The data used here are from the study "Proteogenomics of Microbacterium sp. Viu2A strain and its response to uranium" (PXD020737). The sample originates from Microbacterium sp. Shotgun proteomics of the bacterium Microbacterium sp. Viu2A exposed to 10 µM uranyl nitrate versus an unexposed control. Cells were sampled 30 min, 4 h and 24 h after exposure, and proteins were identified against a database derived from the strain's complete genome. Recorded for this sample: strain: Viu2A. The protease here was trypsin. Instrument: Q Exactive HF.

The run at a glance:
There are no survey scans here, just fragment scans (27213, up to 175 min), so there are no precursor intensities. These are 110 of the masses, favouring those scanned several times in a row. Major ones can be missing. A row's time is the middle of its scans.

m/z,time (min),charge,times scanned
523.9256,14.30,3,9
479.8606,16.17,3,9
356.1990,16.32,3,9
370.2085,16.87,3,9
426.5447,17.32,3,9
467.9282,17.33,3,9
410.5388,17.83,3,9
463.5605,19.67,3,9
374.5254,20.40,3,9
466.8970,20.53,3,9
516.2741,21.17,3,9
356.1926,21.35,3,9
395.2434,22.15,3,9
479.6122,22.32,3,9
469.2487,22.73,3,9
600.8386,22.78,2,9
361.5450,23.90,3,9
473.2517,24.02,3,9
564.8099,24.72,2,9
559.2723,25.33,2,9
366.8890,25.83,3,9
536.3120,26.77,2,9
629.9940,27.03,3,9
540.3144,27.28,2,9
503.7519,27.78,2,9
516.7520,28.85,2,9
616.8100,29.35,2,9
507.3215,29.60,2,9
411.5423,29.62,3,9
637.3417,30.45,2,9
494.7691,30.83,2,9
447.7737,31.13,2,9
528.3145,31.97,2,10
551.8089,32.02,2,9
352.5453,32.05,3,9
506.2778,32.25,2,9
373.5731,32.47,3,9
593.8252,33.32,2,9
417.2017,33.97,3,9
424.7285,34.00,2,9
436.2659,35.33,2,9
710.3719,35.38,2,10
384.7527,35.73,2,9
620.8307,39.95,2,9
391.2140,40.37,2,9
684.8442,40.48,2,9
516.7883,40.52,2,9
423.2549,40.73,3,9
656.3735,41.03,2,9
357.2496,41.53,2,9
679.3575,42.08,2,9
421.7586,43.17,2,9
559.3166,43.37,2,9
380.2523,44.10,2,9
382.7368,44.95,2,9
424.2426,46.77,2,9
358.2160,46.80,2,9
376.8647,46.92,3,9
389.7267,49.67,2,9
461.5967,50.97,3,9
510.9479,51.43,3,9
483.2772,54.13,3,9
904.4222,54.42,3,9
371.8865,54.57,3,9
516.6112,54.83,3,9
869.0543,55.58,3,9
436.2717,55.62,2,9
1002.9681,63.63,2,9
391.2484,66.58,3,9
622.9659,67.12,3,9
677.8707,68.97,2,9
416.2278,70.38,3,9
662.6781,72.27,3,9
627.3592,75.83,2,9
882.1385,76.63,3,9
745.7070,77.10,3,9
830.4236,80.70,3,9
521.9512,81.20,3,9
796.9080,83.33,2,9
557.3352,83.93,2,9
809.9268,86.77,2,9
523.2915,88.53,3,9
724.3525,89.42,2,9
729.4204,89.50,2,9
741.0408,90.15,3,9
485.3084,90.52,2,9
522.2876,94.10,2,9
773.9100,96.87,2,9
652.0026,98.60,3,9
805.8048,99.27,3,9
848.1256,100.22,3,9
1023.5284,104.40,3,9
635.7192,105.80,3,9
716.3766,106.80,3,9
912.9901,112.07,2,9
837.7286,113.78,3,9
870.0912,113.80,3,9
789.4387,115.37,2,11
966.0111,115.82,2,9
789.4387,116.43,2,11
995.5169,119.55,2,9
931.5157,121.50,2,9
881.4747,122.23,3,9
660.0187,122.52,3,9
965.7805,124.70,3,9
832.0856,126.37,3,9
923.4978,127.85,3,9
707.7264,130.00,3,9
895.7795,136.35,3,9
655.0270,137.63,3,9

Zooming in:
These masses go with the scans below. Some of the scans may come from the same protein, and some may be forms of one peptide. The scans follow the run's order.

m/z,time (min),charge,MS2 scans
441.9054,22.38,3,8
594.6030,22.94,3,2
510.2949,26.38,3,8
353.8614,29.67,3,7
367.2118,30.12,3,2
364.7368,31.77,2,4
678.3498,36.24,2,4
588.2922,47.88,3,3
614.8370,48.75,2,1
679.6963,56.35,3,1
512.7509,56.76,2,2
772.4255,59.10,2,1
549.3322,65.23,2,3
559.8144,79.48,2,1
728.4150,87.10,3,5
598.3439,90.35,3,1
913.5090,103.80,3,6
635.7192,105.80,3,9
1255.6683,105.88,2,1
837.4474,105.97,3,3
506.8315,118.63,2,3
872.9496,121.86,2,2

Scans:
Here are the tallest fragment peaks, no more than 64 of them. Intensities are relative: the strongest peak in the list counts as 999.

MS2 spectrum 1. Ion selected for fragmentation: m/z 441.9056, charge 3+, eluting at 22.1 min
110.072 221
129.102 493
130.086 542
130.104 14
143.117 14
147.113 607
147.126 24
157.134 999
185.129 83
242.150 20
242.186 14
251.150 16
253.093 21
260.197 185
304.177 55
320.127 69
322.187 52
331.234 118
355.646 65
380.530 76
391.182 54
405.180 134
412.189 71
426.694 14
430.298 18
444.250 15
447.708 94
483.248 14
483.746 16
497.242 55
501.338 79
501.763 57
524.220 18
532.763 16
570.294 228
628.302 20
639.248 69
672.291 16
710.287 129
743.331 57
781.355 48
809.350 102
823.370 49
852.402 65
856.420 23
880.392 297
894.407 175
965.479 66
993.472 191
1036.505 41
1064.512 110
Possible identities:
* AIHDRDDAVALK 0.99
Source protein: 50S ribosomal protein L9 (rplI, A0ACD4B6M7, Microbacterium maritypicum)
Ion assignments: 110.072: imm(H); 129.102: y1-H2O+; 130.086: y1-NH3+; 130.104: y1-H2O+ isotope; 147.113: y1+; 157.134: a2+; 185.129: b2+; 242.150: int. AVA; 242.186: y2-H2O+; 251.150: int. IH; 253.093: int. HD; 260.197: y2+; 304.177: b3-H2O+; 322.187: b3+; 331.234: y3+; 380.530: y10+++; 412.189: b7++; 430.298: y4+; 444.250: y8++; 447.708: b8++; 497.242: b9++; 501.338: y5+; 501.763: y9++; 524.220: int. HDRD; 532.763: b10++; 570.294: y10++; 823.370: b7+; 894.407: b8+; 965.479: a9+; 993.472: b9+; 1064.512: b10+

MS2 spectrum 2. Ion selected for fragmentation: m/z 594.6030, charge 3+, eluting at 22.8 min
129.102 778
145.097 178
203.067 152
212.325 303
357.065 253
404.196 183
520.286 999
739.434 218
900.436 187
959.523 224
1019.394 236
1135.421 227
Possible identities:
* SDETRDAEDDKPFTR 0.60
* none of these 0.40
Source protein: Phosphatidate cytidylyltransferase (F6W70_07740, A0AAD3X7T6, Microbacterium maritypicum), if the peptide is right
Ion assignments: 203.067: b2+; 520.286: y4+; 1019.394: b9+

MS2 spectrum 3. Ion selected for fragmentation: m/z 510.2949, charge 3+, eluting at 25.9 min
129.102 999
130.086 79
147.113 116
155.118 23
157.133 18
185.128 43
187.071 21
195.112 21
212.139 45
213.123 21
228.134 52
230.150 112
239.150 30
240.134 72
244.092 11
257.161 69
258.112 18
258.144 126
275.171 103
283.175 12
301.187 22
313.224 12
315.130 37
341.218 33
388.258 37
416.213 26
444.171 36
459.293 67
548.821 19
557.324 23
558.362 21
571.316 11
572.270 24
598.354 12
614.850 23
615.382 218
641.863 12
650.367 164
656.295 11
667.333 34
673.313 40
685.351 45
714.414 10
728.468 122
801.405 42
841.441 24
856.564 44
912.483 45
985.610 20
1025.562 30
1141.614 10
Possible identities:
* TKADQEKLGVAIQK 0.99
Source protein: Elongation factor G (fusA, A0A4Y4B0X9, Microbacterium maritypicum)
Ion assignments: 129.102: y1-H2O+; 130.086: y1-NH3+; 147.113: y1+; 157.133: int. AI-CO; 185.128: int. AI; 187.071: int. AD; 212.139: b2-H2O+; 213.123: b2-NH3+; 228.134: int. GVA; 230.150: b2+; 244.092: int. DQ; 257.161: y2-H2O+; 258.144: y2-NH3+; 275.171: y2+; 283.175: b3-H2O+; 301.187: b3+; 315.130: int. ADQ; 341.218: int. LGVA; 388.258: y3+; 416.213: b4+; 444.171: int. ADQE; 459.293: y4+; 548.821: y10-NH3++; 558.362: y5+; 571.316: b11++; 598.354: y6-NH3+; 614.850: y11++; 615.382: y6+; 650.367: y12++; 656.295: b6-NH3+; 673.313: b6+; 714.414: y13++; 728.468: y7+; 801.405: b7+; 856.564: y8+; 985.610: y9+; 1141.614: b11+

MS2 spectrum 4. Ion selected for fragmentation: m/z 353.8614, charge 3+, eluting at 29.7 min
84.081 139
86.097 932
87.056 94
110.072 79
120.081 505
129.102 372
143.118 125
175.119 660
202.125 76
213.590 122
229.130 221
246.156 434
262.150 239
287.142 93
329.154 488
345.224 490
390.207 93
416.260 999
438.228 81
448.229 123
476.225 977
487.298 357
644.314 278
Possible identities:
* GRDFPAAVAR 0.99
Source protein: Pyruvate carboxylase (F6W70_10440, A0AAD3X5Q4, Microbacterium maritypicum)
Ion assignments: 120.081: imm(F); 175.119: y1+; 229.130: y2-NH3+; 246.156: y2+; 287.142: b5++; 329.154: b3+; 345.224: y3+; 416.260: y4+; 448.229: a4+; 476.225: b4+; 487.298: y5+; 644.314: b6+

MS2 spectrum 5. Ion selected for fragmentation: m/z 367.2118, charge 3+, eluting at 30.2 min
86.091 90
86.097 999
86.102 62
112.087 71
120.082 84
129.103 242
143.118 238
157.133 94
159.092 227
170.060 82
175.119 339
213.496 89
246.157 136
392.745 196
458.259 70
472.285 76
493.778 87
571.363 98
Possible identities:
* LALREAEAAR 0.75
* none of these 0.25
Source protein: Chromosome segregation protein SMC (smc, A0ACD4B1L5, Microbacterium maritypicum), if the peptide is right
Ion assignments: 86.097: imm(L/I); 112.087: imm(R-NH3); 157.133: a2+; 175.119: y1+; 246.157: y2+; 458.259: y8++; 493.778: y9++

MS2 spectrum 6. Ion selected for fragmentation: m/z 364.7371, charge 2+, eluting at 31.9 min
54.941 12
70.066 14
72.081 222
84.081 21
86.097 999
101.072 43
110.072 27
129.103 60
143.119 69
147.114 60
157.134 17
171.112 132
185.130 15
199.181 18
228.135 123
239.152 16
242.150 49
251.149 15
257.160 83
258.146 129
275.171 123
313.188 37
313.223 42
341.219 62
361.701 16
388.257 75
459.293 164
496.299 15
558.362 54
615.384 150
Relative to scan 3, the neutral mass is about 800.40 Da lighter. Shared peaks include scan 3's y1+, y2+, y3+, y4+, y5+ and y6+. Shifted by that mass: that scan's b11+ to 341.219 (b4+ here).
Possible identities:
* LGVAIQK 0.99
Source protein: Elongation factor G (fusA, A0A4Y4B0X9, Microbacterium maritypicum)
Ion assignments: 72.081: imm(V); 84.081: imm(K-NH3); 86.097: imm(L/I); 101.072: imm(Q); 129.103: y1-H2O+; 143.119: a2+; 147.114: y1+; 157.134: int. AI-CO; 171.112: b2+; 185.130: int. AI; 228.135: int. GVA; 242.150: int. IQ; 257.160: y2-H2O+; 258.146: y2-NH3+; 275.171: y2+; 313.188: int. AIQ; 313.223: a4+; 341.219: b4+; 388.257: y3+; 459.293: y4+; 558.362: y5+; 615.384: y6+

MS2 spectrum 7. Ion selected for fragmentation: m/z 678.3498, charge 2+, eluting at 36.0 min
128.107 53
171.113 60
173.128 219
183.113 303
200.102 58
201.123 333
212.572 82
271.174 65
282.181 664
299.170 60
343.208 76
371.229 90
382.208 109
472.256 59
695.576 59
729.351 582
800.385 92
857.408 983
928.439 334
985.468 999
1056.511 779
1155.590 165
Possible identities:
* VTVAGAGAGAEEARP 0.99
Source protein: ABC transporter ATP-binding protein (PWF71_10755, A0AAJ5SHY4, Microbacterium maritypicum)
Ion assignments: 171.113: int. VA; 173.128: a2+; 183.113: b2-H2O+; 200.102: int. AGA; 201.123: b2+; 282.181: b3-H2O+; 299.170: int. VAGA; 343.208: y3+; 371.229: b4+; 472.256: y4+; 729.351: y7+; 800.385: y8+; 857.408: y9+; 928.439: y10+; 985.468: y11+; 1056.511: y12+; 1155.590: y13+

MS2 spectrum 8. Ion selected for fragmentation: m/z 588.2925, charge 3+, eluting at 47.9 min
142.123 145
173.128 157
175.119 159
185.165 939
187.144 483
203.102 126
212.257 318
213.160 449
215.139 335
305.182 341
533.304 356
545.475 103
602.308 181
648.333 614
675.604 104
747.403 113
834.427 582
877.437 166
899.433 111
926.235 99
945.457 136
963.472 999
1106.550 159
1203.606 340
Possible identities:
* ITTEDPTQGFRPDTGK 0.90
Source protein: Pyruvate carboxylase (F6W70_10440, A0AAD3X5Q4, Microbacterium maritypicum)
Ion assignments: 187.144: a2+; 215.139: b2+; 305.182: y3+; 602.308: y11++; 877.437: y8+; 1106.550: y10+; 1203.606: y11+
Probable second peptide in the scan: VLESVDSSIAR [z=2] - 175.119: y1+; 213.160: b2+; 533.304: y5+; 648.333: y6+; 834.427: y8+; 963.472: y9+

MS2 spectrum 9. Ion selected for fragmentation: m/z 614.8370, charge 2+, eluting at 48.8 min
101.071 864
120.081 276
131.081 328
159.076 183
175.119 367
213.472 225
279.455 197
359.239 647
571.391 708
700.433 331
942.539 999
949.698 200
Possible identities:
* SAQNQELVALR 0.99
Source protein: Chromosome segregation protein SMC (smc, A0ACD4B1L5, Microbacterium maritypicum)
Ion assignments: 101.071: imm(Q); 131.081: a2+; 159.076: b2+; 175.119: y1+; 359.239: y3+; 571.391: y5+; 700.433: y6+; 942.539: y8+

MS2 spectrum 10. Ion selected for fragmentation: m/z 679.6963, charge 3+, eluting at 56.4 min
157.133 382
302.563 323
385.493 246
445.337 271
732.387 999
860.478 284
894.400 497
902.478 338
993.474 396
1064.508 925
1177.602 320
Against scan 1, this peptide measures about 713.37 Da heavier. Shared peaks include that scan's b8+, b9+ and b10+. Shifted by that mass: that scan's y1+ to 860.478 (y8+ here).
Possible identities:
* AIHDRDDAVALKNALEGTK 0.90
Source protein: 50S ribosomal protein L9 (rplI, A0ACD4B6M7, Microbacterium maritypicum)
Ion assignments: 157.133: a2+; 732.387: y7+; 860.478: y8+; 894.400: b8+; 993.474: b9+; 1064.508: b10+; 1177.602: b11+

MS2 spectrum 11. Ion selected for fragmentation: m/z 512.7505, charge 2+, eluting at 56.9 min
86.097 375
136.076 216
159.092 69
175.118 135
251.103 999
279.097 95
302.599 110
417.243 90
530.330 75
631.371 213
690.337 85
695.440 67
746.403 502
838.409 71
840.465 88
Possible identities:
* DYDTIIER 0.99
Source protein: Elongation factor G (fusA, A0A4Y4B0X9, Microbacterium maritypicum)
Ion assignments: 86.097: imm(L/I); 136.076: imm(Y); 175.118: y1+; 251.103: a2+; 279.097: b2+; 417.243: y3+; 530.330: y4+; 631.371: y5+; 746.403: y6+

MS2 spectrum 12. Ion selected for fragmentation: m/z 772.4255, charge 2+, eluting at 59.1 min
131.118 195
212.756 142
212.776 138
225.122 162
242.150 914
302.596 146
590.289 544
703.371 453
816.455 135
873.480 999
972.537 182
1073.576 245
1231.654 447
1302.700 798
Possible identities:
* IQAGTTVGLLGANGSGK 0.99
Source protein: ABC transporter ATP-binding protein (PWF71_10755, A0AAJ5SHY4, Microbacterium maritypicum)
Ion assignments: 225.122: b2-NH3+; 242.150: b2+; 590.289: y7+; 703.371: y8+; 816.455: y9+; 873.480: y10+; 972.537: y11+; 1073.576: y12+; 1231.654: y14+; 1302.700: y15+

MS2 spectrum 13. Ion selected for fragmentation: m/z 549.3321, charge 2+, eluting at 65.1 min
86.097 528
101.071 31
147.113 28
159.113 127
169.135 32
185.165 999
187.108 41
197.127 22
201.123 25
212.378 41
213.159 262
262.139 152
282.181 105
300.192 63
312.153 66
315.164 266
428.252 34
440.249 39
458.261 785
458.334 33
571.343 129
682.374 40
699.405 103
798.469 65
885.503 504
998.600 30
Possible identities:
* VISVQIPVDK 0.99
Source protein: Polyribonucleotide nucleotidyltransferase (pnp, A0A4Y4B6L8, Microbacterium maritypicum)
Ion assignments: 86.097: imm(L/I); 101.071: imm(Q); 147.113: y1+; 159.113: int. SV-CO; 169.135: int. PV-CO; 185.165: a2+; 187.108: int. SV; 197.127: int. PV; 201.123: int. IS; 213.159: b2+; 262.139: y2+; 282.181: b3-H2O+; 300.192: b3+; 312.153: int. PVD; 315.164: int. SVQ; 428.252: int. ISVQ; 440.249: y4-H2O+; 458.261: y4+; 571.343: y5+; 682.374: y6-NH3+; 699.405: y6+; 798.469: y7+; 885.503: y8+

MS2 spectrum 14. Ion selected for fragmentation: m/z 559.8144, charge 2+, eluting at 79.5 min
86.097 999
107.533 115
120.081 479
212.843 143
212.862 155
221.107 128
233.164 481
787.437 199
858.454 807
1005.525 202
Possible identities:
* IFADDVVALR 0.90
Source protein: Chromosome segregation protein SMC (smc, A0ACD4B1L5, Microbacterium maritypicum)
Ion assignments: 86.097: imm(L/I); 120.081: imm(F); 233.164: a2+; 787.437: y7+; 858.454: y8+; 1005.525: y9+

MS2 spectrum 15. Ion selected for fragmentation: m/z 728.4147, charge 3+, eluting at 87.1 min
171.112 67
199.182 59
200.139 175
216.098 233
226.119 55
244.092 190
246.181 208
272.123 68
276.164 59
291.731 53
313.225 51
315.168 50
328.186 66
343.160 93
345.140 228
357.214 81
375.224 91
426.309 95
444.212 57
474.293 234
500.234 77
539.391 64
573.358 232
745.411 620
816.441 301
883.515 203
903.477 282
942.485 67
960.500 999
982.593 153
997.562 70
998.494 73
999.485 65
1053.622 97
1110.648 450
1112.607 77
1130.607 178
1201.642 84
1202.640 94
Possible identities:
* AKLILTNEVAGLGSAGDVVEVK 0.99
Source protein: 50S ribosomal protein L9 (rplI, A0ACD4B6M7, Microbacterium maritypicum)
Ion assignments: 171.112: int. VA; 200.139: b2+; 216.098: int. TN; 244.092: int. NE; 246.181: y2+; 272.123: int. GDV; 313.225: b3+; 315.168: int. GLGS; 328.186: int. VVE; 343.160: int. NEV; 345.140: int. TNE; 357.214: y3-H2O+; 375.224: y3+; 426.309: b4+; 444.212: int. TNEV; 474.293: y4+; 539.391: b5+; 573.358: y5+; 745.411: y7+; 816.441: y8+; 883.515: b8+; 903.477: y9+; 942.485: y10-H2O+; 960.500: y10+; 982.593: b9+; 1053.622: b10+; 1110.648: b11+; 1112.607: y12-H2O+; 1130.607: y12+; 1201.642: y13+; 1202.640: y13+ isotope

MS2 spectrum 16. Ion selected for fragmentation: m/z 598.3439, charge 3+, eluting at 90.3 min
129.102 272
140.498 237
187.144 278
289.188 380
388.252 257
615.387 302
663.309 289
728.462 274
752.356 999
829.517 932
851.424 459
Possible identities:
* LHDDVTAVITLQVVAAK 0.90
Source protein: 50S ribosomal protein L9 (rplI, A0ACD4B6M7, Microbacterium maritypicum)
Ion assignments: 129.102: y1-H2O+; 289.188: y3+; 388.252: y4+; 615.387: y6+; 663.309: b6-H2O+; 728.462: y7+; 752.356: b7+; 829.517: y8+; 851.424: b8+

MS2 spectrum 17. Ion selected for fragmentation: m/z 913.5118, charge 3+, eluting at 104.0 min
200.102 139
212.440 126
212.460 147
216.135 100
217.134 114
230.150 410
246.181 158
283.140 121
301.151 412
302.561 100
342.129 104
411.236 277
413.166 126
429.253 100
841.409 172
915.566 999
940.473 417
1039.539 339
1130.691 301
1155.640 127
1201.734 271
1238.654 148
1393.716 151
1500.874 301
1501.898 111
Possible identities:
* AGATKPDEAVVAQGLEASKPFIAQLVK 0.90
Source protein: Polyribonucleotide nucleotidyltransferase (pnp, A0A4Y4B6L8, Microbacterium maritypicum)
Ion assignments: 200.102: b3+; 216.135: int. SK; 230.150: int. TK; 246.181: y2+; 283.140: b4-H2O+; 301.151: b4+; 342.129: int. PDE; 411.236: b5-H2O+; 413.166: int. PDEA; 841.409: b9+; 915.566: y8+; 940.473: b10+; 1039.539: b11+; 1130.691: y10+; 1155.640: y22++; 1201.734: y11+; 1238.654: b13+; 1500.874: y14+

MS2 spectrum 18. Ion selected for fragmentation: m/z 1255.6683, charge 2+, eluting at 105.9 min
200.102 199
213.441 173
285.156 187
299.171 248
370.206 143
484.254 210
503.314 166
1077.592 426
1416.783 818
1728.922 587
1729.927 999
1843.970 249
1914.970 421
Possible identities:
* AQVNAIANPTNPEIGEQFLGTVVK 0.90
Source protein: Polyribonucleotide nucleotidyltransferase (pnp, A0A4Y4B6L8, Microbacterium maritypicum)
Ion assignments: 200.102: b2+; 285.156: int. VNA; 299.171: b3+; 370.206: int. NAIA; 484.254: b5+; 503.314: y5+; 1077.592: y10+; 1416.783: y13+; 1728.922: y16+; 1729.927: y16+ isotope

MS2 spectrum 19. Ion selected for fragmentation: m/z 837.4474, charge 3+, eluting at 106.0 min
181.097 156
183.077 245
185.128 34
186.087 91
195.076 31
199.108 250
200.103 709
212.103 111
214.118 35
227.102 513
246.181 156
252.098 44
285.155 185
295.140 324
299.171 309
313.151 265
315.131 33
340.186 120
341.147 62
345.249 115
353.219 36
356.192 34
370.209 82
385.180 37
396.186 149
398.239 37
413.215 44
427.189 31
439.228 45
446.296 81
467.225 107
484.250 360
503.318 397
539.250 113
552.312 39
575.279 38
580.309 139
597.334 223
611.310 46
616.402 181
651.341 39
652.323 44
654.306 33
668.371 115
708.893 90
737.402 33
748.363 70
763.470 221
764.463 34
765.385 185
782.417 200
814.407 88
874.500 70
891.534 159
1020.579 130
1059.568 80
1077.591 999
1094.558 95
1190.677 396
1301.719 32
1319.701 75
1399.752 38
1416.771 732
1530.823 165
Same neutral mass as scan 18, at another charge and at about the same time. The peaks in common include that scan's b2+, b3+, b5+, y5+, y10+ and y13+.
Possible identities:
* AQVNAIANPTNPEIGEQFLGTVVK 0.99
Source protein: Polyribonucleotide nucleotidyltransferase (pnp, A0A4Y4B6L8, Microbacterium maritypicum)
Ion assignments: 181.097: int. PT-H2O; 183.077: b2-NH3+; 185.128: int. AI; 186.087: int. NA; 199.108: int. PT; 200.103: b2+; 212.103: int. NP; 214.118: int. VN; 227.102: int. PE; 246.181: y2+; 285.155: int. VNA; 295.140: int. NPT-H2O; 299.171: b3+; 313.151: int. NPT; 315.131: int. GEQ; 340.186: int. PEI; 341.147: int. NPE; 345.249: y3+; 370.209: int. NAIA; 396.186: b4-NH3+; 398.239: int. VNAI; 413.215: b4+; 446.296: y4+; 467.225: b5-NH3+; 484.250: b5+; 503.318: y5+; 580.309: b6-NH3+; 597.334: b6+; 616.402: y6+; 651.341: b7-NH3+; 654.306: int. PEIGEQ; 668.371: b7+; 708.893: y13++; 763.470: y7+; 765.385: b8-NH3+; 782.417: b8+; 874.500: y8-NH3+; 891.534: y8+; 1020.579: y9+; 1077.591: y10+; 1094.558: b11+; 1190.677: y11+; 1301.719: y12-H2O+; 1399.752: y13-NH3+; 1416.771: y13+; 1530.823: y14+

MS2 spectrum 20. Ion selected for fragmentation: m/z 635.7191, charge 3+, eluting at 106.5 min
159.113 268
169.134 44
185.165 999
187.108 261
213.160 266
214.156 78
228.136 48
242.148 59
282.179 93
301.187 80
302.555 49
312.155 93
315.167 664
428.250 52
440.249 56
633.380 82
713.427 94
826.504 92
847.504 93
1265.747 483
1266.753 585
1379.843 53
Possible identities:
* VISVQIPVDKIGELIGPK 0.90
Source protein: Polyribonucleotide nucleotidyltransferase (pnp, A0A4Y4B6L8, Microbacterium maritypicum)
Ion assignments: 159.113: int. SV-CO; 185.165: a2+; 187.108: int. SV; 213.160: b2+; 214.156: int. QI-CO; 228.136: int. VQ; 242.148: int. QI; 282.179: b3-H2O+; 301.187: y3+; 312.155: int. PVD; 315.167: int. SVQ; 428.250: int. ISVQ; 440.249: int. PVDK; 633.380: y12++; 713.427: y7+; 826.504: y8+; 1265.747: y12+; 1266.753: y12+ isotope

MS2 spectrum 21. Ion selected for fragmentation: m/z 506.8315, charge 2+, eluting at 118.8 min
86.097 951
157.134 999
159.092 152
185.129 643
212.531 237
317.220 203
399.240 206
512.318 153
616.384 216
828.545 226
Possible identities:
* ALLVWLLGK 0.90
Source protein: Ornithine carbamoyltransferase (argF, A0ACD4B9J5, Microbacterium maritypicum)
Ion assignments: 86.097: imm(L/I); 157.134: a2+; 159.092: imm(W); 185.129: b2+; 317.220: y3+; 399.240: int. LVW; 616.384: y5+; 828.545: y7+

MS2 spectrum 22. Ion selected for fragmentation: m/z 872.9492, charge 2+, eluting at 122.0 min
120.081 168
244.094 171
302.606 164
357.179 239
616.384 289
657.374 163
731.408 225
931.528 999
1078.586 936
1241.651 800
Possible identities:
* LGADFYFTVDTIINR 0.90
Source protein: Elongation factor G (fusA, A0A4Y4B0X9, Microbacterium maritypicum)
Ion assignments: 120.081: imm(F); 244.094: int. GAD; 357.179: b4+; 616.384: y5+; 731.408: y6+; 931.528: y8+; 1078.586: y9+; 1241.651: y10+

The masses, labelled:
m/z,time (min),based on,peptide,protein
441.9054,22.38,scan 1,AIHDRDDAVALK,rplI
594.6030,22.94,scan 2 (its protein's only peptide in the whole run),SDETRDAEDDKPFTR (uncertain),"Phosphatidate cytidylyltransferase (A0AAD3X7T6), if the peptide is right (rests on one peptide)"
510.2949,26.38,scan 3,TKADQEKLGVAIQK,fusA
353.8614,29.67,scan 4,GRDFPAAVAR,Pyruvate carboxylase (A0AAD3X5Q4)
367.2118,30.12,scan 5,LALREAEAAR (uncertain),"smc, if the peptide is right"
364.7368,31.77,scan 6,LGVAIQK,fusA
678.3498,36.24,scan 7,VTVAGAGAGAEEARP,ABC transporter ATP-binding protein (A0AAJ5SHY4)
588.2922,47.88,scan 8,ITTEDPTQGFRPDTGK,Pyruvate carboxylase (A0AAD3X5Q4)
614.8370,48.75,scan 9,SAQNQELVALR,smc
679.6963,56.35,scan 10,AIHDRDDAVALKNALEGTK,rplI
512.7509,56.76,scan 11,DYDTIIER,fusA
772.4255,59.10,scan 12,IQAGTTVGLLGANGSGK,ABC transporter ATP-binding protein (A0AAJ5SHY4)
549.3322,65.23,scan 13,VISVQIPVDK,pnp
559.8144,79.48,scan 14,IFADDVVALR,smc
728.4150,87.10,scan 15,AKLILTNEVAGLGSAGDVVEVK,rplI
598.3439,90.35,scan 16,LHDDVTAVITLQVVAAK,rplI
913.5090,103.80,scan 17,AGATKPDEAVVAQGLEASKPFIAQLVK,pnp
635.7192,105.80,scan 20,VISVQIPVDKIGELIGPK,pnp
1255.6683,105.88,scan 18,AQVNAIANPTNPEIGEQFLGTVVK,pnp
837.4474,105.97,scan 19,AQVNAIANPTNPEIGEQFLGTVVK,pnp
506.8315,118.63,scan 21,ALLVWLLGK,argF
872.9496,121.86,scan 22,LGADFYFTVDTIINR,fusA

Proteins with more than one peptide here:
- Scans 1, 10, 15 and 16: 4 peptides of 50S ribosomal protein L9 (rplI, A0ACD4B6M7, Microbacterium maritypicum). These scans cover residues 2-23, 59-77 and 134-150 of its 150 residues.
- Scans 3, 6, 11 and 22: 4 peptides of Elongation factor G (fusA, A0A4Y4B0X9, Microbacterium maritypicum). These scans cover residues 142-156, 302-309 and 424-437 of its 704 residues.
- Scans 4 and 8: 2 peptides of Pyruvate carboxylase (F6W70_10440, A0AAD3X5Q4, Microbacterium maritypicum). These scans cover residues 346-361 and 401-410 of its 1135 residues.
- Scans 7 and 12: 2 peptides of ABC transporter ATP-binding protein (PWF71_10755, A0AAJ5SHY4, Microbacterium maritypicum). These scans cover residues 54-70 and 389-403 of its 403 residues.
- Scans 9 and 14: 2 peptides of Chromosome segregation protein SMC (smc, A0ACD4B1L5, Microbacterium maritypicum). These scans cover residues 229-238 and 869-879 of its 1182 residues. Scan 5 may belong here too.
- Scans 13, 17, 18, 19 and 20: 4 peptides of Polyribonucleotide nucleotidyltransferase (pnp, A0A4Y4B6L8, Microbacterium maritypicum). These scans cover residues 226-252, 599-616 and 654-677 of its 758 residues.